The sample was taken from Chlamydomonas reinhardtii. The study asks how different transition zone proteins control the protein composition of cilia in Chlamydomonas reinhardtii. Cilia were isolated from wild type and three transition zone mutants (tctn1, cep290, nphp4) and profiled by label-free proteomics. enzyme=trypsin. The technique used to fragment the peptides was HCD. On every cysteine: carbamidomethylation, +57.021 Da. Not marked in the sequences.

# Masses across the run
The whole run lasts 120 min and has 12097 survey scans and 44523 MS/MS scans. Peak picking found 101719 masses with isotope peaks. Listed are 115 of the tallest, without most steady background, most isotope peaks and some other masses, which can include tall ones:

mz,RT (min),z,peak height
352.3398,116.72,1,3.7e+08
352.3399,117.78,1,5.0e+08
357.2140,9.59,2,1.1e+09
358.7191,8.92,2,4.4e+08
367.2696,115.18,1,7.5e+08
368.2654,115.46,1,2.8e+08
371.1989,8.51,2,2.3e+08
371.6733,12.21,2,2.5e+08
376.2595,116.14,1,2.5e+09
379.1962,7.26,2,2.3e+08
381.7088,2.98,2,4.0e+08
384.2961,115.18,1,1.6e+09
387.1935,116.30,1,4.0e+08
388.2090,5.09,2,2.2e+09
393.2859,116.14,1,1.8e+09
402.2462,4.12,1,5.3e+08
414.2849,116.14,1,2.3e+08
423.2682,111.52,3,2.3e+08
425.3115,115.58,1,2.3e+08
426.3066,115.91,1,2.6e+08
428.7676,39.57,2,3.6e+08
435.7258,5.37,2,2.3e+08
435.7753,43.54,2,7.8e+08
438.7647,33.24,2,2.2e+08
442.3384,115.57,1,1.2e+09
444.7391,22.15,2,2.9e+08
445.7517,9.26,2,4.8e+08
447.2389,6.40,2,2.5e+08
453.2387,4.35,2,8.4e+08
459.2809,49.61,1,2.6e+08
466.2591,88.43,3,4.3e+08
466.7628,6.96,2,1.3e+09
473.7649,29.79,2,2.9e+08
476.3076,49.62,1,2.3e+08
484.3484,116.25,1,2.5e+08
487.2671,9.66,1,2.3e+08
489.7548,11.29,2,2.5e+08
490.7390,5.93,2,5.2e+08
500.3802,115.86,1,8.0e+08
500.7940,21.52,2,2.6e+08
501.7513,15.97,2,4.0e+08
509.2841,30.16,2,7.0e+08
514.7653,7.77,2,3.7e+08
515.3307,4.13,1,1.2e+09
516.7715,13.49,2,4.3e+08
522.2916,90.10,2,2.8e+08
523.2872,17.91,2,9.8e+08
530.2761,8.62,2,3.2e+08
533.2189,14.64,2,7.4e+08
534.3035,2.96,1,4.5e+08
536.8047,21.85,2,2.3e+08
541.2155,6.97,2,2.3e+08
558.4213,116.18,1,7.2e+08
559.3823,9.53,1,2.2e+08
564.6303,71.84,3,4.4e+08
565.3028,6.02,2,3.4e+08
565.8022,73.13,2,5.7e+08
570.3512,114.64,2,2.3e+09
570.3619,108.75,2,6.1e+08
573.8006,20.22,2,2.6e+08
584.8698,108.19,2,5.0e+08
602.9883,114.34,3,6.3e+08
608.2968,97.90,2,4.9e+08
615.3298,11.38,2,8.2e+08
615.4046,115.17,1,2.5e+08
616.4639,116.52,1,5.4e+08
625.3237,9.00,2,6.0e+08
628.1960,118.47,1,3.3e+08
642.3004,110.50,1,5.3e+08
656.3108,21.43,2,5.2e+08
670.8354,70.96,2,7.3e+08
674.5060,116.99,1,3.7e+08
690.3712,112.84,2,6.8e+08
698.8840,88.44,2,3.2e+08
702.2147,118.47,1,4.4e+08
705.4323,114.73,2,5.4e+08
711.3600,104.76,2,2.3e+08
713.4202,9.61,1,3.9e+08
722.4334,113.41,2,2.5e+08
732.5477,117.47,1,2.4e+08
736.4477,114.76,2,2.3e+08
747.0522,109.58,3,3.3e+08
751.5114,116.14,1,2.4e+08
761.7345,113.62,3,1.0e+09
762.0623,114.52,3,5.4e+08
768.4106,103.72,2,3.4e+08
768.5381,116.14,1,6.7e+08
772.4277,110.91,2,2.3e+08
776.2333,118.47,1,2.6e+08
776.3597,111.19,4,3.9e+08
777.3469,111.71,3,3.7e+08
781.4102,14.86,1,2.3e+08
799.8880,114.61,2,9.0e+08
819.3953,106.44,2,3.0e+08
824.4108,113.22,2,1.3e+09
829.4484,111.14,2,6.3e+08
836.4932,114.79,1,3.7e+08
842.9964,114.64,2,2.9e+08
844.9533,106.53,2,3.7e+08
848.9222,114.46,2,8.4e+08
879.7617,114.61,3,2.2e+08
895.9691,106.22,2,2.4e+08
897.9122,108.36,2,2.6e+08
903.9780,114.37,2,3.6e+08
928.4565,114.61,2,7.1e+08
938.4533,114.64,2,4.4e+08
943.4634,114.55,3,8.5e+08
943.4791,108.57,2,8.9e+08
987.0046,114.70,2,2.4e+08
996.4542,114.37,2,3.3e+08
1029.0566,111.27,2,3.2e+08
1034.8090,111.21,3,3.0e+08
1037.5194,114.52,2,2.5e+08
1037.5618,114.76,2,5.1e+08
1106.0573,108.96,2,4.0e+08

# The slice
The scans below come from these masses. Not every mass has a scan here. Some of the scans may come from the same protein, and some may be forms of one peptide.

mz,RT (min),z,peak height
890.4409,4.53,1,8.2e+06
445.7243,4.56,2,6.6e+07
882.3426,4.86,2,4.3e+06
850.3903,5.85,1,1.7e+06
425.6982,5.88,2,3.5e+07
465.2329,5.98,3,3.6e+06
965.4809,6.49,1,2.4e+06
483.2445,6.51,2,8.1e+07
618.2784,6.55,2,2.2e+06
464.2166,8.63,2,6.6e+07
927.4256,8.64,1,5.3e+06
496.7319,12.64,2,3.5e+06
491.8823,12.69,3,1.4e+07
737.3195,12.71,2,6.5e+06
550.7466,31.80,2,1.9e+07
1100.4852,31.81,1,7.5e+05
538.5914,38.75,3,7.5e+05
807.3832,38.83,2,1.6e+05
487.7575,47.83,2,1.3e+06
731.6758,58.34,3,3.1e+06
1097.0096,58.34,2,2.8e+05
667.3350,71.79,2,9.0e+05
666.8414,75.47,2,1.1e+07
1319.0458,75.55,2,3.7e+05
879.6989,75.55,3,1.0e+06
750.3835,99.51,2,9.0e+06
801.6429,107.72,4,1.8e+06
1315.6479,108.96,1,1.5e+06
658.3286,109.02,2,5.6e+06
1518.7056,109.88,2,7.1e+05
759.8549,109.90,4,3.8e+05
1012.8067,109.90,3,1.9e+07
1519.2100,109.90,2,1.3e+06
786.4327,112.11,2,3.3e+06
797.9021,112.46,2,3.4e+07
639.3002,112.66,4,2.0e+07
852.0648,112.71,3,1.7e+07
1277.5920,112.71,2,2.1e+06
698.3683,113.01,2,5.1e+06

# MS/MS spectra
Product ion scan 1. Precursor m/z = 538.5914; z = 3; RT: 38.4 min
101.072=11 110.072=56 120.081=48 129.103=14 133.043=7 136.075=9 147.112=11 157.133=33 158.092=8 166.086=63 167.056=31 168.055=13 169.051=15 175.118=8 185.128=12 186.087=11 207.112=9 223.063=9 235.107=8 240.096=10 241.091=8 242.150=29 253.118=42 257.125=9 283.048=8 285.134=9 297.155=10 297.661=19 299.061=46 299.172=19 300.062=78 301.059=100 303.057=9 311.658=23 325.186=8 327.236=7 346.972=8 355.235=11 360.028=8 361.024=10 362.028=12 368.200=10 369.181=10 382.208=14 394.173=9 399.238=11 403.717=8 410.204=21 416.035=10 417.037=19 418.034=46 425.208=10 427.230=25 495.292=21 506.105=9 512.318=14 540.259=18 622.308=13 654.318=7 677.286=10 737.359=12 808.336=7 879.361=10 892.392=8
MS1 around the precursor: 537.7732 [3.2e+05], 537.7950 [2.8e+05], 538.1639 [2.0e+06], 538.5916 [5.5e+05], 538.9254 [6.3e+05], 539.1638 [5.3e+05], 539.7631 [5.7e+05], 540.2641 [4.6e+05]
Proposed sequence: HFVTHLAMGPESCK
Reliability: 85%
Competing matches: none of these (15%)
From: Tyrosine-protein kinase ephrin type A/B receptor-like domain-containing protein (CHLRE_16g650600v5, A8J9H7)
Labelled peaks: 110.072 = imm. H, 120.081 = imm. F, 129.103 = y(1)-H2O, 133.043 = imm. C(cam), 147.112 = y(1), 285.134 = b(2), 311.658 = b(5)(2+), 368.200 = b(6)(2+), 394.173 = y(3), 403.717 = b(7)(2+), 622.308 = b(5), 654.318 = b(12)(2+), 677.286 = y(6), 808.336 = y(7), 879.361 = y(8)

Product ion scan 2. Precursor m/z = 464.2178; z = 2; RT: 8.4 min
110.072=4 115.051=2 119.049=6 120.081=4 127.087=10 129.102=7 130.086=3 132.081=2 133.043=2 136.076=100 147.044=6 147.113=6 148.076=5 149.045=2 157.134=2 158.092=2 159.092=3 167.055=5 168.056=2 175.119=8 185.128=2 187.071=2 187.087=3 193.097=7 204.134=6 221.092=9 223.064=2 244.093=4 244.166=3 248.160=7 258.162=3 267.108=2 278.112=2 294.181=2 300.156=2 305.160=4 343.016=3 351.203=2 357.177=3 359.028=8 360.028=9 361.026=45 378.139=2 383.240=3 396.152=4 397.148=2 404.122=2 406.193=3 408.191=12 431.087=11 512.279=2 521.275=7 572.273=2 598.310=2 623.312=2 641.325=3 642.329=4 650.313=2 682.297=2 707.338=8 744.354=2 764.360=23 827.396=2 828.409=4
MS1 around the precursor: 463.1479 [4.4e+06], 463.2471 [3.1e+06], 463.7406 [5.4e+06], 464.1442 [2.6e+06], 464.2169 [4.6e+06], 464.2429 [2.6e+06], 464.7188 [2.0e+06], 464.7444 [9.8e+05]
Proposed sequence: YGGELCTK
Reliability: 99%
Competing matches: n/a
From: Tyrosine-protein kinase ephrin type A/B receptor-like domain-containing protein (CHLRE_16g650600v5, A8J9H7)
Labelled peaks: 115.051 = int. GG, 129.102 = y(1)-H2O, 130.086 = y(1)-NH3, 133.043 = imm. C(cam), 136.076 = imm. Y, 147.113 = y(1), 187.071 = int. GE, 193.097 = a(2), 221.092 = b(2), 244.093 = int. GGE, 248.160 = y(2), 278.112 = b(3), 300.156 = int. GEL, 357.177 = int. GGEL, 408.191 = y(3), 521.275 = y(4), 650.313 = y(5), 707.338 = y(6), 764.360 = y(7)

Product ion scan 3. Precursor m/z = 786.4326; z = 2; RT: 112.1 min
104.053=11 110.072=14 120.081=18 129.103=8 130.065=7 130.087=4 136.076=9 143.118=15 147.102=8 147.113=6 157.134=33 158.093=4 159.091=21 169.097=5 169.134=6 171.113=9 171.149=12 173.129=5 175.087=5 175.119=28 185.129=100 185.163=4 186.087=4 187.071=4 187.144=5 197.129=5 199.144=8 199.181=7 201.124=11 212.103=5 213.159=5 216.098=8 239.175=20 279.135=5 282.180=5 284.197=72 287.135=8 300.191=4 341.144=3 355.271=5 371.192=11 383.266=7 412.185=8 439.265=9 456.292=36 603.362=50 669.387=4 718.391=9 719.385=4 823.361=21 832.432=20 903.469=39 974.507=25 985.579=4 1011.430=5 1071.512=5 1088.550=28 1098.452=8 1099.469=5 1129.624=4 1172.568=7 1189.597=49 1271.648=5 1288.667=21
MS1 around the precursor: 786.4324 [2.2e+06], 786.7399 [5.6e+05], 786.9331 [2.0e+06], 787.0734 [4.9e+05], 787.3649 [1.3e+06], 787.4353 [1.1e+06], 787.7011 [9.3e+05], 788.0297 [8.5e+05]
Proposed sequence: ALVVTNAANDFPALR
Reliability: 99%
Competing matches: n/a
From: Tyrosine-protein kinase ephrin type A/B receptor-like domain-containing protein (CHLRE_16g650600v5, A8J9H7)
Labelled peaks: 120.081 = imm. F, 157.134 = a(2), 158.093 = y(1)-NH3, 169.097 = int. PA, 171.149 = int. VV-CO, 173.129 = int. VT-CO, 175.119 = y(1), 185.129 = b(2), 186.087 = int. NA, 199.144 = int. VV, 201.124 = int. VT, 213.159 = int. LV, 216.098 = int. TN, 282.180 = int. PAL, 284.197 = b(3), 287.135 = int. TNA, 300.191 = int. VVT, 355.271 = a(4), 383.266 = b(4), 439.265 = y(4)-NH3, 456.292 = y(4), 603.362 = y(5), 669.387 = b(7), 718.391 = y(6), 832.432 = y(7), 903.469 = y(8), 974.507 = y(9), 1088.550 = y(10), 1172.568 = y(11)-NH3, 1189.597 = y(11), 1271.648 = y(12)-NH3, 1288.667 = y(12)

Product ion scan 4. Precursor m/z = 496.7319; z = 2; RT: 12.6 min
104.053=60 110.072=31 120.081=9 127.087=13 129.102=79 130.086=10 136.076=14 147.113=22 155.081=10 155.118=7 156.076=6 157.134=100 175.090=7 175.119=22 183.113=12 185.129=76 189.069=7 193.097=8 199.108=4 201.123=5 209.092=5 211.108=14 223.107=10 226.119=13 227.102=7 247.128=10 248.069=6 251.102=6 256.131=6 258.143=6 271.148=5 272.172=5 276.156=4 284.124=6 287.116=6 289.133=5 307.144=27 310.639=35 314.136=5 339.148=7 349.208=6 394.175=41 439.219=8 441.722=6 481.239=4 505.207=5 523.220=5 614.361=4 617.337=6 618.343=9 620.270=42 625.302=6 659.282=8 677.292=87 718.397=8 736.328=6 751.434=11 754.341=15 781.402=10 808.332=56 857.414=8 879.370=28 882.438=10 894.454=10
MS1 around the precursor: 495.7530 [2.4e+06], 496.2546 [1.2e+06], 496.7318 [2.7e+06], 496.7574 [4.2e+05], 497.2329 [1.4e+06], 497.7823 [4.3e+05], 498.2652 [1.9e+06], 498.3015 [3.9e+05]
Compared with scan 1, this peptide measures about 621.30 Da lighter. Shared peaks include scan 1's y(1), y(3), y(6), y(7) and y(8).
Proposed sequence: LAMGPESCK
Reliability: 99%
Competing matches: n/a
From: Tyrosine-protein kinase ephrin type A/B receptor-like domain-containing protein (CHLRE_16g650600v5, A8J9H7)
Labelled peaks: 104.053 = imm. M, 127.087 = int. GP-CO, 129.102 = y(1)-H2O, 130.086 = y(1)-NH3, 147.113 = y(1), 155.081 = int. GP, 157.134 = a(2), 185.129 = b(2), 189.069 = int. MG, 199.108 = int. PE-CO, 209.092 = int. PE-H2O, 227.102 = int. PE, 248.069 = int. SC, 284.124 = int. GPE, 289.133 = y(2)-H2O, 307.144 = y(2), 310.639 = y(5)(2+), 314.136 = int. PES, 339.148 = y(6)(2+), 394.175 = y(3), 505.207 = y(4)-H2O, 523.220 = y(4), 620.270 = y(5), 659.282 = y(6)-H2O, 677.292 = y(6), 808.332 = y(7), 879.370 = y(8)

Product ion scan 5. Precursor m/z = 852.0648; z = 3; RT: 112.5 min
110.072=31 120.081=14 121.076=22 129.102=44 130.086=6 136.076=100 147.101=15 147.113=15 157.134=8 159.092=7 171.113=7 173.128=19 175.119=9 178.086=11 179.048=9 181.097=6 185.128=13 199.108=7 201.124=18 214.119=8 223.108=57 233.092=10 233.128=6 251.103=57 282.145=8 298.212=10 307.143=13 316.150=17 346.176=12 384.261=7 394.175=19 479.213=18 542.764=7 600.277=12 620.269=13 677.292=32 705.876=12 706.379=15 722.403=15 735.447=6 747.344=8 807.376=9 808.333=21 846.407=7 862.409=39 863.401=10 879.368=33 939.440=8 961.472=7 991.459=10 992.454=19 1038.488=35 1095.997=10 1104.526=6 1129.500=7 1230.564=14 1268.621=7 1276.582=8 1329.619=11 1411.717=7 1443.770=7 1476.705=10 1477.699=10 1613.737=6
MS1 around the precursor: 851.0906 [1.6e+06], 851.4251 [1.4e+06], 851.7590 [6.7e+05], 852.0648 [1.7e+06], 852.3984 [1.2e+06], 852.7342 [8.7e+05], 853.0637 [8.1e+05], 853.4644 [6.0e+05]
Against scan 1, this peptide measures about 940.42 Da heavier. The peaks in common include that scan's y(1), y(3), y(6), y(7) and y(8).
Proposed sequence: YSIDPTTYHFVTHLAMGPESCK
Reliability: 99%
Competing matches: n/a
From: Tyrosine-protein kinase ephrin type A/B receptor-like domain-containing protein (CHLRE_16g650600v5, A8J9H7)
Labelled peaks: 110.072 = imm. H, 120.081 = imm. F, 129.102 = y(1)-H2O, 130.086 = y(1)-NH3, 136.076 = imm. Y, 147.113 = y(1), 157.134 = int. LA-CO, 171.113 = int. PT-CO, 173.128 = int. SI-CO, 181.097 = int. PT-H2O, 185.128 = int. LA, 199.108 = int. PT, 201.124 = int. SI, 223.108 = a(2), 233.092 = b(2)-H2O, 251.103 = b(2), 307.143 = y(2), 316.150 = int. SID, 346.176 = b(3)-H2O, 394.175 = y(3), 479.213 = b(4), 600.277 = int. PTTYH, 620.269 = y(5), 677.292 = y(6), 747.344 = int. PTTYHF, 807.376 = y(14)(2+), 808.333 = y(7), 879.368 = y(8), 939.440 = b(16)(2+), 992.454 = y(9), 1038.488 = y(18)(2+), 1095.997 = y(19)(2+), 1129.500 = y(10), 1230.564 = y(11), 1329.619 = y(12), 1476.705 = y(13), 1477.699 = y(13) 13C, 1613.737 = y(14)

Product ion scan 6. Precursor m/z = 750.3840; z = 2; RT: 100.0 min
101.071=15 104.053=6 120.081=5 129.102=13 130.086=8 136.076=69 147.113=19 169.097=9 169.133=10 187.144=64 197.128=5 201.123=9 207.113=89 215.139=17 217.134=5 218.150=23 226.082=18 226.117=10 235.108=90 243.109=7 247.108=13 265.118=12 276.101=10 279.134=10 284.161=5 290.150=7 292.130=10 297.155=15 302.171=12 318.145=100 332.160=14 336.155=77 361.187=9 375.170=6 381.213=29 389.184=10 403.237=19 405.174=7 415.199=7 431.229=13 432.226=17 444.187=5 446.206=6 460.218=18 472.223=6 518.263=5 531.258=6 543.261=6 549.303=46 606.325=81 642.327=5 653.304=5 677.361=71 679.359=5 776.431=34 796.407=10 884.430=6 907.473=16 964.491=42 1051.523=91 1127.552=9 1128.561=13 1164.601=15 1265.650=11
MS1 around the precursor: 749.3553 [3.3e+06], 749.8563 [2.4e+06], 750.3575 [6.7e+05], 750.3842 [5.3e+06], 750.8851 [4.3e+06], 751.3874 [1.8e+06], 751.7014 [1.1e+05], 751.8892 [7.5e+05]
Proposed sequence: AYTISGMVAGPAYAK
Reliability: 99%
Competing matches: n/a
From: Tyrosine-protein kinase ephrin type A/B receptor-like domain-containing protein (CHLRE_16g650600v5, A8J9H7)
Labelled peaks: 104.053 = imm. M, 129.102 = y(1)-H2O, 130.086 = y(1)-NH3, 136.076 = imm. Y, 147.113 = y(1), 169.097 = int. PA, 187.144 = int. TI-CO, 197.128 = int. TI-H2O, 201.123 = y(2)-NH3, 207.113 = a(2), 215.139 = int. TI, 218.150 = y(2), 226.117 = int. AGP, 235.108 = b(2), 247.108 = int. YT-H2O, 265.118 = int. YT, 276.101 = int. SGM, 284.161 = int. TIS-H2O, 297.155 = int. AGPA, 302.171 = int. TIS, 318.145 = b(3)-H2O, 332.160 = int. PAY, 336.155 = b(3), 375.170 = int. SGMV, 381.213 = y(3), 389.184 = int. ISGM, 431.229 = b(4)-H2O, 518.263 = b(5)-H2O, 549.303 = y(5), 606.325 = y(6), 677.361 = y(7), 776.431 = y(8), 907.473 = y(9), 964.491 = y(10), 1051.523 = y(11), 1164.601 = y(12), 1265.650 = y(13)

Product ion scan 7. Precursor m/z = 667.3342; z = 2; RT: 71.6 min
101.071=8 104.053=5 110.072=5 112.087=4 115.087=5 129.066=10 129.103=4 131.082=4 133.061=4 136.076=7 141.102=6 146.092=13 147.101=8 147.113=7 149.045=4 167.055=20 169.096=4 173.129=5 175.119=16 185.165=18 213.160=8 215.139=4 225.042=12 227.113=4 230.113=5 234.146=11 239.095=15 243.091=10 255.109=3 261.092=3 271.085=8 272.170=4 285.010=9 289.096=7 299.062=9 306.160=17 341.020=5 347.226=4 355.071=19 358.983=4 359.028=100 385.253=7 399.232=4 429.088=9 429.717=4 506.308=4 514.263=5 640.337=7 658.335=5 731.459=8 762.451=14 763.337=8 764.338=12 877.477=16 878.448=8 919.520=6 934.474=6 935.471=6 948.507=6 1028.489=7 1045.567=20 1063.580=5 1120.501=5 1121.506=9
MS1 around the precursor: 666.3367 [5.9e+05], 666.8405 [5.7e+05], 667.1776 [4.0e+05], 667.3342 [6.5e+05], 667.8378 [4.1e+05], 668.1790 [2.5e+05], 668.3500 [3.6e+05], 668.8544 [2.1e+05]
Proposed sequence: QCPAN[+0.9840]TYLPLR
Reliability: 99%
Competing matches: n/a
From: Tyrosine-protein kinase ephrin type A/B receptor-like domain-containing protein (CHLRE_16g650600v5, A8J9H7)
Labelled peaks: 101.071 = a(1), 112.087 = imm. R-NH3, 136.076 = imm. Y, 175.119 = y(1), 271.085 = b(2)-H2O, 289.096 = b(2), 385.253 = y(3), 762.451 = y(6), 877.477 = y(7), 948.507 = y(8), 1045.567 = y(9)

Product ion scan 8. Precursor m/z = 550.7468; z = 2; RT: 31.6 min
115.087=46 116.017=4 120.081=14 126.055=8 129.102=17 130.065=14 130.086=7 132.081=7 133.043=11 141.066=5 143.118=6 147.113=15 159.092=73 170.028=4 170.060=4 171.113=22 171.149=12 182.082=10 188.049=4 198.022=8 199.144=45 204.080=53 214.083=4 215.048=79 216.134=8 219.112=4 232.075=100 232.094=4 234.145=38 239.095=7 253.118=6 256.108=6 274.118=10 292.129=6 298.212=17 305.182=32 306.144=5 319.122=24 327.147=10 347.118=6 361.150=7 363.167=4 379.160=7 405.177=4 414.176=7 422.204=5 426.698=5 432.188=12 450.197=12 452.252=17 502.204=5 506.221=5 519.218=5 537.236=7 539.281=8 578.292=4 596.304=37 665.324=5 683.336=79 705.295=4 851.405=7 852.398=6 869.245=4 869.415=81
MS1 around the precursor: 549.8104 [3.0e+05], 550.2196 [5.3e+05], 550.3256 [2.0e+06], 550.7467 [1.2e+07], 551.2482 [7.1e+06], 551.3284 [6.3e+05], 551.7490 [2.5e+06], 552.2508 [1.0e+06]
Proposed sequence: ACWSGSFASK
Reliability: 99%
Competing matches: n/a
From: Tyrosine-protein kinase ephrin type A/B receptor-like domain-containing protein (CHLRE_16g650600v5, A8J9H7)
Labelled peaks: 120.081 = imm. F, 129.102 = y(1)-H2O, 130.086 = y(1)-NH3, 133.043 = imm. C(cam), 147.113 = y(1), 159.092 = imm. W, 204.080 = a(2), 214.083 = int. SGS-H2O, 216.134 = y(2)-H2O, 219.112 = int. FA, 232.075 = b(2), 232.094 = int. SGS, 234.145 = y(2), 256.108 = int. WS-H2O, 274.118 = int. WS, 292.129 = int. GSF, 305.182 = y(3), 306.144 = int. SFA, 319.122 = int. CW-CO, 347.118 = int. CW, 363.167 = int. GSFA, 379.160 = int. SGSF, 426.698 = y(8)-NH3(2+), 452.252 = y(4), 506.221 = y(9)-H2O(2+), 539.281 = y(5), 578.292 = y(6)-H2O, 596.304 = y(6), 665.324 = y(7)-H2O, 683.336 = y(7), 851.405 = y(8)-H2O, 869.415 = y(8)

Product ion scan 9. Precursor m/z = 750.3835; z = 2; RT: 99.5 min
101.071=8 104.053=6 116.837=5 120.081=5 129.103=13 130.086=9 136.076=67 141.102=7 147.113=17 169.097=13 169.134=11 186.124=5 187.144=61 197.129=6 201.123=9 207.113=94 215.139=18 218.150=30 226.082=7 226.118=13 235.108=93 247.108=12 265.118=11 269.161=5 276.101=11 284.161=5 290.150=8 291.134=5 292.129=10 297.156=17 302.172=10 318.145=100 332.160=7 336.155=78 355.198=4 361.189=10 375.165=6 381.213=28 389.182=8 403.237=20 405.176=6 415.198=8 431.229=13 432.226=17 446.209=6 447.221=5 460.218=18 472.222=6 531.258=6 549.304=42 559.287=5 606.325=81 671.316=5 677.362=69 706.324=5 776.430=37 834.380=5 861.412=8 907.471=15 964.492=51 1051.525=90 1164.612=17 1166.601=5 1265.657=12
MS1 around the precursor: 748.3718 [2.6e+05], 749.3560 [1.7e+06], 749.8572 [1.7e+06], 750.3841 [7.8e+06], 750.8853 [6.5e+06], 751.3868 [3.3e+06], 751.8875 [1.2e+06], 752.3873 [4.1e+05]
Same precursor as scan 6. Shared peaks include scan 6's y(6), y(7), y(8), y(9), y(10), y(11), y(12) and y(13).
Proposed sequence: AYTISGMVAGPAYAK
Reliability: 99%
Competing matches: n/a
From: Tyrosine-protein kinase ephrin type A/B receptor-like domain-containing protein (CHLRE_16g650600v5, A8J9H7)
Labelled peaks: 104.053 = imm. M, 129.103 = y(1)-H2O, 130.086 = y(1)-NH3, 136.076 = imm. Y, 141.102 = int. PA-CO, 147.113 = y(1), 169.097 = int. PA, 187.144 = int. TI-CO, 197.129 = int. TI-H2O, 201.123 = y(2)-NH3, 207.113 = a(2), 215.139 = int. TI, 218.150 = y(2), 226.118 = int. AGP, 235.108 = b(2), 247.108 = int. YT-H2O, 265.118 = int. YT, 276.101 = int. SGM, 284.161 = int. TIS-H2O, 297.156 = int. AGPA, 302.172 = int. TIS, 318.145 = b(3)-H2O, 332.160 = int. PAY, 336.155 = b(3), 381.213 = y(3), 389.182 = int. ISGM, 431.229 = b(4)-H2O, 549.304 = y(5), 606.325 = y(6), 677.362 = y(7), 706.324 = b(7)-H2O, 776.430 = y(8), 907.471 = y(9), 964.492 = y(10), 1051.525 = y(11), 1164.612 = y(12), 1265.657 = y(13)

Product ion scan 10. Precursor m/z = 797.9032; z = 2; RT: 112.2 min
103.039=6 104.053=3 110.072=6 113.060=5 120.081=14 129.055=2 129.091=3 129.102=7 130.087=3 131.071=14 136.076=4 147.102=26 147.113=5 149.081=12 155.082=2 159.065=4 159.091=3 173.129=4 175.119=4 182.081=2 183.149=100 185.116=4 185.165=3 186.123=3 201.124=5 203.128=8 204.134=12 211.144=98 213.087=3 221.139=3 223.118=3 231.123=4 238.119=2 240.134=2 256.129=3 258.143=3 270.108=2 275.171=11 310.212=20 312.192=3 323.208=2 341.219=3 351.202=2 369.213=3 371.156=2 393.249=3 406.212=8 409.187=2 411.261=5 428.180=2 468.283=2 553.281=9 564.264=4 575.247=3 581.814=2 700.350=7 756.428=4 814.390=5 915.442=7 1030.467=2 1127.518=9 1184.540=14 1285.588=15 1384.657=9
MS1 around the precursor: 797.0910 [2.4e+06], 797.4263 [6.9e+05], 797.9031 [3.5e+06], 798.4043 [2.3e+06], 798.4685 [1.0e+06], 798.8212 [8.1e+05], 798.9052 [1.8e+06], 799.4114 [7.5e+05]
Proposed sequence: PIVTGPDTNFFMAGK
Reliability: 99%
Competing matches: n/a
From: Tyrosine-protein kinase ephrin type A/B receptor-like domain-containing protein (CHLRE_16g650600v5, A8J9H7)
Labelled peaks: 104.053 = imm. M, 120.081 = imm. F, 129.102 = y(1)-H2O, 130.087 = y(1)-NH3, 147.113 = y(1), 155.082 = int. GP, 173.129 = int. VT-CO, 183.149 = a(2), 186.123 = y(2)-H2O, 201.124 = int. VT, 204.134 = y(2), 211.144 = b(2), 213.087 = int. PD, 238.119 = int. TGP-H2O, 256.129 = int. TGP, 258.143 = y(3)-NH3, 270.108 = int. GPD, 275.171 = y(3), 310.212 = b(3), 371.156 = int. TGPD, 393.249 = b(4)-H2O, 406.212 = y(4), 409.187 = int. NFF, 411.261 = b(4), 428.180 = int. PDTN, 468.283 = b(5), 553.281 = y(5), 564.264 = y(10)(2+), 575.247 = int. PDTNF, 700.350 = y(6), 814.390 = y(7), 915.442 = y(8), 1030.467 = y(9), 1127.518 = y(10), 1184.540 = y(11), 1285.588 = y(12), 1384.657 = y(13)

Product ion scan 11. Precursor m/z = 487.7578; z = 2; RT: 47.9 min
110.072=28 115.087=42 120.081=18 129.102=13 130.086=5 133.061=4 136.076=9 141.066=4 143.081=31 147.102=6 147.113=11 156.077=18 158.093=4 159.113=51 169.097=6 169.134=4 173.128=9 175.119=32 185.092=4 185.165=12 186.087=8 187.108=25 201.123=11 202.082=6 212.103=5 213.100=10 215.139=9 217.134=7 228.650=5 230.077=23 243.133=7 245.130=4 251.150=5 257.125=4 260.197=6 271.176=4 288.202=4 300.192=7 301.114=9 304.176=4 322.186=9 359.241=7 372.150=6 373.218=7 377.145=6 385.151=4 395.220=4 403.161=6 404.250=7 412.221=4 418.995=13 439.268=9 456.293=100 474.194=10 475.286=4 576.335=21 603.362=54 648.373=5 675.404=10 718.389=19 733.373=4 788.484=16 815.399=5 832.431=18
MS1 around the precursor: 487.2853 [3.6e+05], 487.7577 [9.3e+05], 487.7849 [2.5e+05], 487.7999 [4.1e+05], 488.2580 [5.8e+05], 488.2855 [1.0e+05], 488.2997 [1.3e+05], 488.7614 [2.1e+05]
Compared with scan 3, this peptide measures about 597.35 Da lighter. The peaks in common include that scan's y(1), y(4), y(5), y(6) and y(7).
Proposed sequence: AANDFPALR
Reliability: 99%
Competing matches: n/a
From: Tyrosine-protein kinase ephrin type A/B receptor-like domain-containing protein (CHLRE_16g650600v5, A8J9H7)
Labelled peaks: 115.087 = a(2), 120.081 = imm. F, 143.081 = b(2), 158.093 = y(1)-NH3, 169.097 = int. PA, 175.119 = y(1), 186.087 = int. AN, 202.082 = int. ND-CO, 217.134 = int. FP-CO, 228.650 = y(4)(2+), 230.077 = int. ND, 245.130 = int. FP, 257.125 = b(3), 271.176 = y(2)-NH3, 288.202 = y(2), 301.114 = int. AND, 359.241 = y(3), 372.150 = b(4), 377.145 = int. NDF, 439.268 = y(4)-NH3, 456.293 = y(4), 603.362 = y(5), 718.389 = y(6), 815.399 = y(7)-NH3, 832.431 = y(7)

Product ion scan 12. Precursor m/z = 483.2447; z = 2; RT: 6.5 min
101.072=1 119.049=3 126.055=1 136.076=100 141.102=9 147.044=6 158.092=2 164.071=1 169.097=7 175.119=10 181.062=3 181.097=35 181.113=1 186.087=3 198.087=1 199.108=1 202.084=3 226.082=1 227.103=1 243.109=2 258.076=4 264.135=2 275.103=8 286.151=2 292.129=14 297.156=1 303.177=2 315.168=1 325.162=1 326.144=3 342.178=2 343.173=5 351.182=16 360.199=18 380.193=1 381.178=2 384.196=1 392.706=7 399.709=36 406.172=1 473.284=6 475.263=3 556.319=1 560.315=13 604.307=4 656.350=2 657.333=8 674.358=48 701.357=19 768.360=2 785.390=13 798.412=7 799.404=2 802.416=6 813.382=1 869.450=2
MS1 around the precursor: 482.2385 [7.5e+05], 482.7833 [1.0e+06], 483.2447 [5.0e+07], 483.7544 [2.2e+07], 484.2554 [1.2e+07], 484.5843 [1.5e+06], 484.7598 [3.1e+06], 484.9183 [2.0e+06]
Proposed sequence: YQNSIGQR
Reliability: 99%
Competing matches: n/a
From: Tyrosine-protein kinase ephrin type A/B receptor-like domain-containing protein (CHLRE_16g650600v5, A8J9H7)
Labelled peaks: 101.072 = imm. Q, 136.076 = imm. Y, 158.092 = y(1)-NH3, 175.119 = y(1), 186.087 = int. GQ, 243.109 = int. QN, 264.135 = a(2), 275.103 = b(2)-NH3, 286.151 = y(2)-NH3, 292.129 = b(2), 297.156 = int. NSI-H2O, 303.177 = y(2), 315.168 = int. NSI, 343.173 = y(3)-NH3, 360.199 = y(3), 392.706 = y(7)-H2O(2+), 406.172 = b(3), 473.284 = y(4), 560.315 = y(5), 656.350 = y(6)-H2O, 657.333 = y(6)-NH3, 674.358 = y(6), 785.390 = y(7)-NH3, 802.416 = y(7)

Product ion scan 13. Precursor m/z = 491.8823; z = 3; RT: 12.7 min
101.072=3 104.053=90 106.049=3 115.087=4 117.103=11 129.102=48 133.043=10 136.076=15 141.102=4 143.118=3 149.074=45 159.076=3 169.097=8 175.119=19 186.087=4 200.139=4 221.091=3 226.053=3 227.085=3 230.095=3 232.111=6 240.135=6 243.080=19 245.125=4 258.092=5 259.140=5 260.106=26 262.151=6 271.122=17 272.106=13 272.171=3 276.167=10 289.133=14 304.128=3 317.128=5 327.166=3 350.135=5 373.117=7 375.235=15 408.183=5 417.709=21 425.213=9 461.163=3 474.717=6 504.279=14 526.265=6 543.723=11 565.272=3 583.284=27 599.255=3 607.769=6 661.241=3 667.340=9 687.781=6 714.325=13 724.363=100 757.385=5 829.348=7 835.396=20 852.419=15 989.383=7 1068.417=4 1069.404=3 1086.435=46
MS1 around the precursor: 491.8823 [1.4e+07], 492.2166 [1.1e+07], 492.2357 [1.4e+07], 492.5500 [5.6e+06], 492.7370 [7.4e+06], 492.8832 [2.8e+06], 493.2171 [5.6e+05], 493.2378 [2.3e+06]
Proposed sequence: VCKPCDMGTYSR
Reliability: 99%
Competing matches: n/a
From: Tyrosine-protein kinase ephrin type A/B receptor-like domain-containing protein (CHLRE_16g650600v5, A8J9H7)
Labelled peaks: 104.053 = imm. M, 133.043 = imm. C(cam), 136.076 = imm. Y, 175.119 = y(1), 232.111 = a(2), 245.125 = y(2)-NH3, 260.106 = b(2), 262.151 = y(2), 373.117 = int. PCD, 425.213 = y(3), 526.265 = y(4), 543.723 = y(9)(2+), 565.272 = y(5)-H2O, 583.284 = y(5), 599.255 = y(10)-NH3(2+), 607.769 = y(10)(2+), 687.781 = y(11)(2+), 714.325 = y(6), 829.348 = y(7), 989.383 = y(8), 1068.417 = y(9)-H2O, 1069.404 = y(9)-NH3, 1086.435 = y(9)
Further peaks fit a co-eluting peptide: MQGYEVTR (2+, m/z 492.23): 276.167 = y(2), 317.128 = b(3), 375.235 = y(3), 504.279 = y(4), 667.340 = y(5), 724.363 = y(6), 852.419 = y(7)

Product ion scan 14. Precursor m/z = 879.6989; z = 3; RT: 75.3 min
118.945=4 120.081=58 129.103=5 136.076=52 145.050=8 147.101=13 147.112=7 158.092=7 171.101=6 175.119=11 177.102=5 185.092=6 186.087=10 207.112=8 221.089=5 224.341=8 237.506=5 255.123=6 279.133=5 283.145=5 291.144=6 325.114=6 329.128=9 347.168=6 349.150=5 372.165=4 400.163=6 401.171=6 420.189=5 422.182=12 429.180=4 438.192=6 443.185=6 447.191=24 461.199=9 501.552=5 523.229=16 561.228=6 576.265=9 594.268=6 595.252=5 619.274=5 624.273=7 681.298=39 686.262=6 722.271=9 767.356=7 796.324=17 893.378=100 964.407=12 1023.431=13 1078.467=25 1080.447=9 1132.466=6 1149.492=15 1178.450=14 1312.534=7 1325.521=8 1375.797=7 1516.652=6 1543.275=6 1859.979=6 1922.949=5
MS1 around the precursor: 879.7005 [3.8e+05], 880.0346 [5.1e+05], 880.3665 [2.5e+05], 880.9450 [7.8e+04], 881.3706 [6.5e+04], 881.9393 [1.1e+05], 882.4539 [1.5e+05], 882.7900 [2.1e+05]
Proposed sequence: TGSSQCTPCAAGFYANAPDSATSCR
Reliability: 99%
Competing matches: n/a
From: Tyrosine-protein kinase ephrin type A/B receptor-like domain-containing protein (CHLRE_16g650600v5, A8J9H7)
Labelled peaks: 120.081 = imm. F, 136.076 = imm. Y, 158.092 = y(1)-NH3, 175.119 = y(1), 186.087 = int. AN, 329.128 = int. PCA, 347.168 = int. AAGF, 349.150 = int. YAN, 400.163 = int. PCAA, 420.189 = int. YANA, 422.182 = y(3), 438.192 = y(8)-H2O(2+), 443.185 = b(5)-H2O, 447.191 = y(8)(2+), 461.199 = b(5), 523.229 = y(4), 576.265 = y(5)-H2O, 594.268 = y(5), 681.298 = y(6), 722.271 = b(7), 796.324 = y(7), 893.378 = y(8), 964.407 = y(9), 1078.467 = y(10), 1080.447 = y(20)-NH3(2+), 1132.466 = y(11)-NH3, 1149.492 = y(11), 1178.450 = b(12), 1325.521 = b(13), 1516.652 = y(14)

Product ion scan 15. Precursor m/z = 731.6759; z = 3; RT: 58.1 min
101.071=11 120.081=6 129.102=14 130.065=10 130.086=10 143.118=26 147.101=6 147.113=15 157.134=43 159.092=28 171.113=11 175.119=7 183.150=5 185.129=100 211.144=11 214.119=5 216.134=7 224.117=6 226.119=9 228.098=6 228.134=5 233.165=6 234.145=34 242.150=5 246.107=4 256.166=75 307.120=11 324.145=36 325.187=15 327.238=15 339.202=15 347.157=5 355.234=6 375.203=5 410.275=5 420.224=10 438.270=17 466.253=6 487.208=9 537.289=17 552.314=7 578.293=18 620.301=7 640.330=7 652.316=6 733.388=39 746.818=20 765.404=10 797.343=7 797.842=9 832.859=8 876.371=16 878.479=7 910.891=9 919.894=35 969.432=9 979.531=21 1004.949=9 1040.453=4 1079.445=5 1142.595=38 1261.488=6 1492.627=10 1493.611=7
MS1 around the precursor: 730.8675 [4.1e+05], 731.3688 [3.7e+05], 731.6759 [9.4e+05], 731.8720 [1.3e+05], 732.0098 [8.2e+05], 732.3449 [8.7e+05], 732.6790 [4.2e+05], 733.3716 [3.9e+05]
Proposed sequence: LAAVSSATPCRPCEDGTWSK
Reliability: 99%
Competing matches: n/a
From: Tyrosine-protein kinase ephrin type A/B receptor-like domain-containing protein (CHLRE_16g650600v5, A8J9H7)
Labelled peaks: 129.102 = y(1)-H2O, 130.086 = y(1)-NH3, 143.118 = int. AV-CO, 147.113 = y(1), 157.134 = a(2), 159.092 = imm. W, 171.113 = int. AV, 185.129 = b(2), 216.134 = y(2)-H2O, 228.098 = int. SSA-H2O, 234.145 = y(2), 242.150 = int. AAV, 246.107 = int. SSA, 256.166 = b(3), 327.238 = a(4), 347.157 = int. SSAT, 355.234 = b(4), 420.224 = y(3), 578.293 = y(5), 746.818 = y(12)(2+), 797.343 = y(13)(2+), 797.842 = y(13)(2+) 13C, 832.859 = y(14)(2+), 876.371 = y(15)(2+), 910.891 = y(16)-H2O(2+), 919.894 = y(16)(2+), 969.432 = y(17)(2+), 1004.949 = y(18)(2+), 1079.445 = y(9), 1492.627 = y(12)

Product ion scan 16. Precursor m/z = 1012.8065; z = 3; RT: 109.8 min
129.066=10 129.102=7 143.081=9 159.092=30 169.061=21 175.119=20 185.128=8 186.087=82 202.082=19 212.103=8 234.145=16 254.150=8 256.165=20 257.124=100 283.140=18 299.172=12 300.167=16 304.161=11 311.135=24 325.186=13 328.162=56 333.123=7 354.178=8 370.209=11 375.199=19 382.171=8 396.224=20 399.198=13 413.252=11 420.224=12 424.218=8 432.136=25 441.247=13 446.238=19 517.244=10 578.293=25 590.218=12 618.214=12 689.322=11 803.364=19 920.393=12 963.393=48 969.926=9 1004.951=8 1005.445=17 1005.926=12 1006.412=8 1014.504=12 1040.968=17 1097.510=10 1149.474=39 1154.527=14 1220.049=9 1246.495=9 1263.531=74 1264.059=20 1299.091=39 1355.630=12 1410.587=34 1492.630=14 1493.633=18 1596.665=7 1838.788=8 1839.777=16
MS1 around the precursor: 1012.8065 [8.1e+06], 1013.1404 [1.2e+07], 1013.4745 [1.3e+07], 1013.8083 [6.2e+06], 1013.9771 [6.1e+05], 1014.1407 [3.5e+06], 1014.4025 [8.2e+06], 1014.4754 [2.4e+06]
Compared with scan 15, this peptide measures about 843.39 Da heavier. The peaks in common include that scan's y(2), y(3), y(5), y(12) and y(18)(2+).
Proposed sequence: GQAAIASMNLAAVSSATPCRPCEDGTWSK
Reliability: 90%
Competing matches: n/a
From: Tyrosine-protein kinase ephrin type A/B receptor-like domain-containing protein (CHLRE_16g650600v5, A8J9H7)
Labelled peaks: 129.102 = y(1)-H2O, 159.092 = imm. W, 169.061 = b(2)-NH3, 186.087 = b(2), 234.145 = y(2), 256.165 = int. AAI, 257.124 = b(3), 299.172 = int. NLA, 300.167 = a(4), 311.135 = b(4)-NH3, 328.162 = b(4), 333.123 = int. SMN, 370.209 = int. NLAA, 413.252 = a(5), 420.224 = y(3), 424.218 = b(5)-NH3, 441.247 = b(5), 578.293 = y(5), 1004.951 = y(18)(2+), 1005.445 = y(18)(2+) 13C, 1492.630 = y(12), 1493.633 = y(12) 13C, 1838.788 = y(16), 1839.777 = y(16) 13C

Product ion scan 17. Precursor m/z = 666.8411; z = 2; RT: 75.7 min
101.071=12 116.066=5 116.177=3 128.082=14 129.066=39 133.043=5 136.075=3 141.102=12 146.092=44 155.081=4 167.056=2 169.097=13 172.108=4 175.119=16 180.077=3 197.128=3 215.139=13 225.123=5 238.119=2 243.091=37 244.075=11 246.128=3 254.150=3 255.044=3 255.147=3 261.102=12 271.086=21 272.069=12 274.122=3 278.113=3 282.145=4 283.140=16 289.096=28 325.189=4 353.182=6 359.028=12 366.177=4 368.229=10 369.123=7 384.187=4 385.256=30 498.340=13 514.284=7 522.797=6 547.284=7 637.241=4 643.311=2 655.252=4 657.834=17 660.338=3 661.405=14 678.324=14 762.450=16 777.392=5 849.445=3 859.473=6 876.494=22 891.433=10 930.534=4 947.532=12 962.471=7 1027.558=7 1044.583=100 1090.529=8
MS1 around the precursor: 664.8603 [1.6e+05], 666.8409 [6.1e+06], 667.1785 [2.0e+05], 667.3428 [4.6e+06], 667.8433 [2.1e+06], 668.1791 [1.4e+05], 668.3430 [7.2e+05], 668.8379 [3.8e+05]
Relative to scan 7, the neutral mass is about 0.99 Da lighter. Recurring here: that scan's b(2), y(1), y(3) and y(6). Shifted by that mass: that scan's y(7) to 876.494, y(8) to 947.532, y(9) to 1044.583.
Proposed sequence: QCPANTYLPLR
Reliability: 99%
Competing matches: n/a
From: Tyrosine-protein kinase ephrin type A/B receptor-like domain-containing protein (CHLRE_16g650600v5, A8J9H7)
Labelled peaks: 101.071 = a(1), 133.043 = imm. C(cam), 136.075 = imm. Y, 141.102 = int. PA-CO, 169.097 = int. PA, 175.119 = y(1), 261.102 = a(2), 271.086 = b(2)-H2O, 272.069 = b(2)-NH3, 283.140 = int. PAN, 289.096 = b(2), 368.229 = y(3)-NH3, 369.123 = b(3)-NH3, 384.187 = int. PANT, 385.256 = y(3), 498.340 = y(4), 514.284 = y(9)-NH3(2+), 522.797 = y(9)(2+), 655.252 = b(6)-NH3, 657.834 = p-H2O(2+), 660.338 = int. PANTYL, 661.405 = y(5), 762.450 = y(6), 859.473 = y(7)-NH3, 876.494 = y(7), 947.532 = y(8), 1027.558 = y(9)-NH3, 1044.583 = y(9)

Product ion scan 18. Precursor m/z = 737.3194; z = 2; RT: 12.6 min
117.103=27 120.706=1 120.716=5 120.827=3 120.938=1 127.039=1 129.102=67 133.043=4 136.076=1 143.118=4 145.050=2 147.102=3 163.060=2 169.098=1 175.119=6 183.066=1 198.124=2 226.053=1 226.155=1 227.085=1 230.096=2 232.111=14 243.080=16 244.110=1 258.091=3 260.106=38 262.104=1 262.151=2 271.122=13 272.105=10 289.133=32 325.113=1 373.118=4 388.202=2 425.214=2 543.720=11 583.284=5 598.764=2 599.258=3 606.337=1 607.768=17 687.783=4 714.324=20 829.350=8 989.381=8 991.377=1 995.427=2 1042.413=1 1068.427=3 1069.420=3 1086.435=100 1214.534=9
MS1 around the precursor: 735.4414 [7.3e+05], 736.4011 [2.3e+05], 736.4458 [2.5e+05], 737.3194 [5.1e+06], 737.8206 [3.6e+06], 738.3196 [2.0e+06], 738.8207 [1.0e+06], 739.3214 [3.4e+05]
Same neutral mass as scan 13, at another charge and at about the same time. Shared peaks include scan 13's y(5), y(6), y(7), y(8), y(9), y(9)(2+), y(10)(2+) and y(11)(2+).
Proposed sequence: VCKPCDMGTYSR
Reliability: 99%
Competing matches: n/a
From: Tyrosine-protein kinase ephrin type A/B receptor-like domain-containing protein (CHLRE_16g650600v5, A8J9H7)
Labelled peaks: 133.043 = imm. C(cam), 136.076 = imm. Y, 175.119 = y(1), 226.155 = int. KP, 230.096 = int. PC-CO, 232.111 = a(2), 258.091 = int. PC, 260.106 = b(2), 262.151 = y(2), 289.133 = int. CK, 373.118 = int. PCD, 388.202 = b(3), 425.214 = y(3), 543.720 = y(9)(2+), 583.284 = y(5), 598.764 = y(10)-H2O(2+), 599.258 = y(10)-NH3(2+), 607.768 = y(10)(2+), 687.783 = y(11)(2+), 714.324 = y(6), 829.350 = y(7), 989.381 = y(8), 1068.427 = y(9)-H2O, 1086.435 = y(9), 1214.534 = y(10)

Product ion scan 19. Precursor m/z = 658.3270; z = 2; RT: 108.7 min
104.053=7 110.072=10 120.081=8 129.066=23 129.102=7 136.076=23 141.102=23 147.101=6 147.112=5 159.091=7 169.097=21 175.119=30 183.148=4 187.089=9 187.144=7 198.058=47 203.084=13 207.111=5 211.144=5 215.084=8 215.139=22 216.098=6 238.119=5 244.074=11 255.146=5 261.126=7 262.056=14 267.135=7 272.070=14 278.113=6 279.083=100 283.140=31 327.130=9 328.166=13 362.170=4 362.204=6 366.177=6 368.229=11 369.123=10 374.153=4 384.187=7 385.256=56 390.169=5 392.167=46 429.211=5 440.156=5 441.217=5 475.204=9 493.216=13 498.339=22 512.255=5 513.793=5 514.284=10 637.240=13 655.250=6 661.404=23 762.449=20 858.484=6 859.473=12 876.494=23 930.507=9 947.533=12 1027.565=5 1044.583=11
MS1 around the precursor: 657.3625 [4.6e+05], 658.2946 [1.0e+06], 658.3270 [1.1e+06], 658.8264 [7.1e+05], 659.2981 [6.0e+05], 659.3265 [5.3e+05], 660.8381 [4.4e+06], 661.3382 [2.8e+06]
Compared with scan 17, this peptide measures about 17.03 Da lighter. The peaks in common include that scan's y(1), y(3), y(4), y(5), y(6), y(7), y(8) and y(9). Moved by the same mass: scan 17's b(2) to 272.070.
Proposed sequence: [-17.0265]-QCPANTYLPLR
Reliability: 99%
Competing matches: n/a
From: Tyrosine-protein kinase ephrin type A/B receptor-like domain-containing protein (CHLRE_16g650600v5, A8J9H7)
Labelled peaks: 136.076 = imm. Y, 175.119 = y(1), 244.074 = a(2), 272.070 = b(2), 283.140 = int. PAN, 368.229 = y(3)-NH3, 369.123 = b(3), 384.187 = int. PANT, 385.256 = y(3), 440.156 = b(4), 498.339 = y(4), 513.793 = y(9)-H2O(2+), 514.284 = y(9)-NH3(2+), 637.240 = b(6)-H2O, 655.250 = b(6), 661.404 = y(5), 762.449 = y(6), 858.484 = y(7)-H2O, 859.473 = y(7)-NH3, 876.494 = y(7), 930.507 = y(8)-NH3, 947.533 = y(8), 1027.565 = y(9)-NH3, 1044.583 = y(9)

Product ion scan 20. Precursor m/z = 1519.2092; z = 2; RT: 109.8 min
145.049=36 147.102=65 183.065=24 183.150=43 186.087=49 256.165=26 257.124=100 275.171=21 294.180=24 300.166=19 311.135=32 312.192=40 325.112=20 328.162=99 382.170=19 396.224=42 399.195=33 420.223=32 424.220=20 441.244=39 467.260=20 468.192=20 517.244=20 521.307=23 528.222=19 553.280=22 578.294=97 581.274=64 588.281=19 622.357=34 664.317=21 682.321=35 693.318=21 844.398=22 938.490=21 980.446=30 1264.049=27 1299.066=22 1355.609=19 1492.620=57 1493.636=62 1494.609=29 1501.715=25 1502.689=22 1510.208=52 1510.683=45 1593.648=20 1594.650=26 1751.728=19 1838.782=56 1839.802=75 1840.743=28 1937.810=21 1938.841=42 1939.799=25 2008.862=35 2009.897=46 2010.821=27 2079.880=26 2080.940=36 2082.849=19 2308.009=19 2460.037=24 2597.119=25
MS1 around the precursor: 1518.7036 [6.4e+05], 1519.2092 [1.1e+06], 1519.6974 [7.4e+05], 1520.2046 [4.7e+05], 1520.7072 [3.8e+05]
Proposed sequence: GQAAIASMNLAAVSSATPCRPCEDGTWSK isolated at M+1
Reliability: 80%
Competing matches: GQAAIASMN[+0.9840]LAAVSSATPCRPCEDGTWSK (15%)
The extra dalton could be deamidation or an isotope peak.
From: Tyrosine-protein kinase ephrin type A/B receptor-like domain-containing protein (CHLRE_16g650600v5, A8J9H7)
Labelled peaks (best match): 186.087 = b(2), 256.165 = int. AAI, 257.124 = b(3), 300.166 = a(4), 311.135 = b(4)-NH3, 328.162 = b(4), 420.223 = y(3), 424.220 = b(5)-NH3, 441.244 = b(5), 578.294 = y(5), 693.318 = y(6), 844.398 = b(9), 1492.620 = y(12), 1510.208 = p-NH3(2+), 1593.648 = y(13), 1594.650 = y(13) 13C, 1751.728 = y(15), 1838.782 = y(16), 1937.810 = y(17), 2008.862 = y(18)

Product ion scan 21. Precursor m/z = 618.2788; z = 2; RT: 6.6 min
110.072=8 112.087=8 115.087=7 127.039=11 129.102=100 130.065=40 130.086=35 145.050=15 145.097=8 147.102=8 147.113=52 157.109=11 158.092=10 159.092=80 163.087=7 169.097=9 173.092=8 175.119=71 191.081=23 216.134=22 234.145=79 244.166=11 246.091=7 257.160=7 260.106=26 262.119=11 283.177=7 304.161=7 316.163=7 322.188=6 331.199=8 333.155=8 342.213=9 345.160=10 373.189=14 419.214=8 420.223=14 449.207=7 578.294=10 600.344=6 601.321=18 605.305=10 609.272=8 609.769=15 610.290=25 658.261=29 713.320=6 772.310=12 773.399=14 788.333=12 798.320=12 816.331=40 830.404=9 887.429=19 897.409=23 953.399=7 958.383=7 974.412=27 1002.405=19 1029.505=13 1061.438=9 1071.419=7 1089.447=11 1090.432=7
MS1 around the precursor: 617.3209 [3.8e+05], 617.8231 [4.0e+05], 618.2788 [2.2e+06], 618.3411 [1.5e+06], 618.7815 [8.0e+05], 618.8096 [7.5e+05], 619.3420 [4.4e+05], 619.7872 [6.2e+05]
Against scan 15, the neutral mass is about 957.46 Da lighter. Recurring here: that scan's y(1), y(2), y(3) and y(5).
Proposed sequence: RPCEDGTWSK
Reliability: 75%
Competing matches: none of these (25%)
From: Tyrosine-protein kinase ephrin type A/B receptor-like domain-containing protein (CHLRE_16g650600v5, A8J9H7), if the peptide is right
Labelled peaks: 112.087 = imm. R-NH3, 129.102 = y(1)-H2O, 130.086 = y(1)-NH3, 147.113 = y(1), 159.092 = imm. W, 216.134 = y(2)-H2O, 234.145 = y(2), 420.223 = y(3), 578.294 = y(5), 609.272 = p-H2O(2+), 609.769 = p-NH3(2+), 658.261 = b(5), 788.333 = a(7), 798.320 = b(7)-H2O, 816.331 = b(7), 974.412 = a(8), 1002.405 = b(8), 1061.438 = y(9)-H2O, 1071.419 = b(9)-H2O, 1089.447 = b(9)

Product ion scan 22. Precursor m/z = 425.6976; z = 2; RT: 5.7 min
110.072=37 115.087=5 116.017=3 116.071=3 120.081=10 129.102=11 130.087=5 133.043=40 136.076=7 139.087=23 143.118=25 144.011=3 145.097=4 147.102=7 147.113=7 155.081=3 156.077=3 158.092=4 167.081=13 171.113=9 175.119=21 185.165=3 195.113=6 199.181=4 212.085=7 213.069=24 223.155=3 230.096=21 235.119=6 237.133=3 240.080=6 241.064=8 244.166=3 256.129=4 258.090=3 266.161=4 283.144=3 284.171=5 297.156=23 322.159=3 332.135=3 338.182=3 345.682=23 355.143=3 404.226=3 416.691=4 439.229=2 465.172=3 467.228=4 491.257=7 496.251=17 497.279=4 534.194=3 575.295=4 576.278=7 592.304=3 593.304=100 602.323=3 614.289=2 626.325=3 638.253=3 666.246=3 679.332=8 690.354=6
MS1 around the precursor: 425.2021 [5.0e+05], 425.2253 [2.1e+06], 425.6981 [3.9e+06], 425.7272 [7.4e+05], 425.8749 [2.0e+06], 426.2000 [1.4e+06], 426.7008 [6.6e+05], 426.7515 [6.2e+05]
Proposed sequence: CPPGTYR
Reliability: 99%
Competing matches: n/a
From: Tyrosine-protein kinase ephrin type A/B receptor-like domain-containing protein (CHLRE_16g650600v5, A8J9H7)
Labelled peaks: 133.043 = a(1), 136.076 = imm. Y, 155.081 = int. PG, 158.092 = y(1)-NH3, 175.119 = y(1), 195.113 = int. PP, 230.096 = a(2), 240.080 = b(2)-H2O, 256.129 = int. PGT, 258.090 = b(2), 297.156 = y(5)(2+), 338.182 = y(2), 345.682 = y(6)(2+), 355.143 = b(3), 416.691 = p-H2O(2+), 439.229 = y(3), 496.251 = y(4), 575.295 = y(5)-H2O, 576.278 = y(5)-NH3, 593.304 = y(5), 690.354 = y(6)

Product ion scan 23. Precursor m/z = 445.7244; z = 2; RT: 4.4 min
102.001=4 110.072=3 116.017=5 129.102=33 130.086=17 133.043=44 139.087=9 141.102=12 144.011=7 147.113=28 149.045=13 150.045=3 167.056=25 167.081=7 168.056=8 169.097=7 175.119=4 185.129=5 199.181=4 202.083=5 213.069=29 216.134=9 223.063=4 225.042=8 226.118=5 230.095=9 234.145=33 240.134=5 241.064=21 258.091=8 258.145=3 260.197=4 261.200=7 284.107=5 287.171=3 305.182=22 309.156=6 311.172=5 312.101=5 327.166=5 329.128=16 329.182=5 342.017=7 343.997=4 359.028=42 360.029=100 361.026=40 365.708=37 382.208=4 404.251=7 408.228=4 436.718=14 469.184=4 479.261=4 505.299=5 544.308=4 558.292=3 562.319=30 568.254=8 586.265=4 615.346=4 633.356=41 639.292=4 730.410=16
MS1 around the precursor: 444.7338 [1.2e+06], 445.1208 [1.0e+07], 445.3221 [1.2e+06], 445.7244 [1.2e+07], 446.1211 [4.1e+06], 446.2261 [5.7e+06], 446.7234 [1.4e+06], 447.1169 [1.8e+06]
Proposed sequence: CPAGTVASK
Reliability: 99%
Competing matches: n/a
From: Tyrosine-protein kinase ephrin type A/B receptor-like domain-containing protein (CHLRE_16g650600v5, A8J9H7)
Labelled peaks: 129.102 = y(1)-H2O, 130.086 = y(1)-NH3, 133.043 = a(1), 141.102 = int. PA-CO, 147.113 = y(1), 169.097 = int. PA, 216.134 = y(2)-H2O, 226.118 = int. PAG, 230.095 = a(2), 234.145 = y(2), 240.134 = int. GTV-H2O, 258.091 = b(2), 258.145 = int. GTV, 287.171 = y(3)-H2O, 305.182 = y(3), 327.166 = int. PAGT, 329.128 = b(3), 329.182 = int. AGTV, 365.708 = y(8)(2+), 404.251 = y(4), 436.718 = p-H2O(2+), 469.184 = b(5)-H2O, 505.299 = y(5), 544.308 = y(6)-H2O, 562.319 = y(6), 568.254 = b(6)-H2O, 586.265 = b(6), 615.346 = y(7)-H2O, 633.356 = y(7), 639.292 = b(7)-H2O, 730.410 = y(8)

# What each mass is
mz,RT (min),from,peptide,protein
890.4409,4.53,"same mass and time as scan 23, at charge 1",CPAGTVASK,Tyrosine-protein kinase ephrin type A/B receptor-like domain-containing protein (A8J9H7)
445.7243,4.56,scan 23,CPAGTVASK,Tyrosine-protein kinase ephrin type A/B receptor-like domain-containing protein (A8J9H7)
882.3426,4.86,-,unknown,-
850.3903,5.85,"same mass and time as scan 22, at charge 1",CPPGTYR,Tyrosine-protein kinase ephrin type A/B receptor-like domain-containing protein (A8J9H7)
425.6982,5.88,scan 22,CPPGTYR,Tyrosine-protein kinase ephrin type A/B receptor-like domain-containing protein (A8J9H7)
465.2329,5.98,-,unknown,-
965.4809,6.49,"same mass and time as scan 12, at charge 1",YQNSIGQR,Tyrosine-protein kinase ephrin type A/B receptor-like domain-containing protein (A8J9H7)
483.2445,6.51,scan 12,YQNSIGQR,Tyrosine-protein kinase ephrin type A/B receptor-like domain-containing protein (A8J9H7)
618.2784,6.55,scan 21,RPCEDGTWSK (uncertain),"Tyrosine-protein kinase ephrin type A/B receptor-like domain-containing protein (A8J9H7), if the peptide is right"
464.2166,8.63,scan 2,YGGELCTK,Tyrosine-protein kinase ephrin type A/B receptor-like domain-containing protein (A8J9H7)
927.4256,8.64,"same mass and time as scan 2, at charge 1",YGGELCTK,Tyrosine-protein kinase ephrin type A/B receptor-like domain-containing protein (A8J9H7)
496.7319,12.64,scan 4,LAMGPESCK,Tyrosine-protein kinase ephrin type A/B receptor-like domain-containing protein (A8J9H7)
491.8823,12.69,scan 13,VCKPCDMGTYSR,Tyrosine-protein kinase ephrin type A/B receptor-like domain-containing protein (A8J9H7)
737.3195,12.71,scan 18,VCKPCDMGTYSR,Tyrosine-protein kinase ephrin type A/B receptor-like domain-containing protein (A8J9H7)
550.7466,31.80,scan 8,ACWSGSFASK,Tyrosine-protein kinase ephrin type A/B receptor-like domain-containing protein (A8J9H7)
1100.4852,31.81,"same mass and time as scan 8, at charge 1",ACWSGSFASK,Tyrosine-protein kinase ephrin type A/B receptor-like domain-containing protein (A8J9H7)
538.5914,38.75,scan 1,HFVTHLAMGPESCK,Tyrosine-protein kinase ephrin type A/B receptor-like domain-containing protein (A8J9H7)
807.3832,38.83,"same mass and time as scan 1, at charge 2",HFVTHLAMGPESCK,Tyrosine-protein kinase ephrin type A/B receptor-like domain-containing protein (A8J9H7)
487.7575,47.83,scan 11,AANDFPALR,Tyrosine-protein kinase ephrin type A/B receptor-like domain-containing protein (A8J9H7)
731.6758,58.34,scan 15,LAAVSSATPCRPCEDGTWSK,Tyrosine-protein kinase ephrin type A/B receptor-like domain-containing protein (A8J9H7)
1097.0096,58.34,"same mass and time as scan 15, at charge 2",LAAVSSATPCRPCEDGTWSK,Tyrosine-protein kinase ephrin type A/B receptor-like domain-containing protein (A8J9H7)
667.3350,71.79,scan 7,QCPAN[+0.9840]TYLPLR,Tyrosine-protein kinase ephrin type A/B receptor-like domain-containing protein (A8J9H7)
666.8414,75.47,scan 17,QCPANTYLPLR,Tyrosine-protein kinase ephrin type A/B receptor-like domain-containing protein (A8J9H7)
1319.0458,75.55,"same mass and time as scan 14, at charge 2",TGSSQCTPCAAGFYANAPDSATSCR,Tyrosine-protein kinase ephrin type A/B receptor-like domain-containing protein (A8J9H7)
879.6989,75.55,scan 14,TGSSQCTPCAAGFYANAPDSATSCR,Tyrosine-protein kinase ephrin type A/B receptor-like domain-containing protein (A8J9H7)
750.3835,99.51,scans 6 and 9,AYTISGMVAGPAYAK,Tyrosine-protein kinase ephrin type A/B receptor-like domain-containing protein (A8J9H7)
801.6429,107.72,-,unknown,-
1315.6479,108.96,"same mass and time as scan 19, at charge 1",[-17.0265]-QCPANTYLPLR,Tyrosine-protein kinase ephrin type A/B receptor-like domain-containing protein (A8J9H7)
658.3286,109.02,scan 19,[-17.0265]-QCPANTYLPLR,Tyrosine-protein kinase ephrin type A/B receptor-like domain-containing protein (A8J9H7)
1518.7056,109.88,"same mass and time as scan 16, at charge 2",GQAAIASMNLAAVSSATPCRPCEDGTWSK,Tyrosine-protein kinase ephrin type A/B receptor-like domain-containing protein (A8J9H7)
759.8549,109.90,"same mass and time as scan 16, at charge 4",GQAAIASMNLAAVSSATPCRPCEDGTWSK,Tyrosine-protein kinase ephrin type A/B receptor-like domain-containing protein (A8J9H7)
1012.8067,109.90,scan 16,GQAAIASMNLAAVSSATPCRPCEDGTWSK,Tyrosine-protein kinase ephrin type A/B receptor-like domain-containing protein (A8J9H7)
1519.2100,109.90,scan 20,GQAAIASMNLAAVSSATPCRPCEDGTWSK isolated at M+1 (uncertain),Tyrosine-protein kinase ephrin type A/B receptor-like domain-containing protein (A8J9H7)
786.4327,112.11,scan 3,ALVVTNAANDFPALR,Tyrosine-protein kinase ephrin type A/B receptor-like domain-containing protein (A8J9H7)
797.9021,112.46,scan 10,PIVTGPDTNFFMAGK,Tyrosine-protein kinase ephrin type A/B receptor-like domain-containing protein (A8J9H7)
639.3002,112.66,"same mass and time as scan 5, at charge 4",YSIDPTTYHFVTHLAMGPESCK,Tyrosine-protein kinase ephrin type A/B receptor-like domain-containing protein (A8J9H7)
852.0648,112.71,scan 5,YSIDPTTYHFVTHLAMGPESCK,Tyrosine-protein kinase ephrin type A/B receptor-like domain-containing protein (A8J9H7)
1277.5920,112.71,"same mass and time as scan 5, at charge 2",YSIDPTTYHFVTHLAMGPESCK,Tyrosine-protein kinase ephrin type A/B receptor-like domain-containing protein (A8J9H7)
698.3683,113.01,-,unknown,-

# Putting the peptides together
- Scans 1, 2, 3, 4, 5, 6, 7, 8, 9, 10, 11, 12, 13, 14, 15, 16, 17, 18, 19, 20, 22 and 23: 17 peptides of Tyrosine-protein kinase ephrin type A/B receptor-like domain-containing protein (CHLRE_16g650600v5, A8J9H7). These scans cover residues 1264-1285, 1360-1399, 1408-1414, 1498-1542, 1612-1621 and 1705-1766 of its 1987 residues. Scan 21 may belong here too.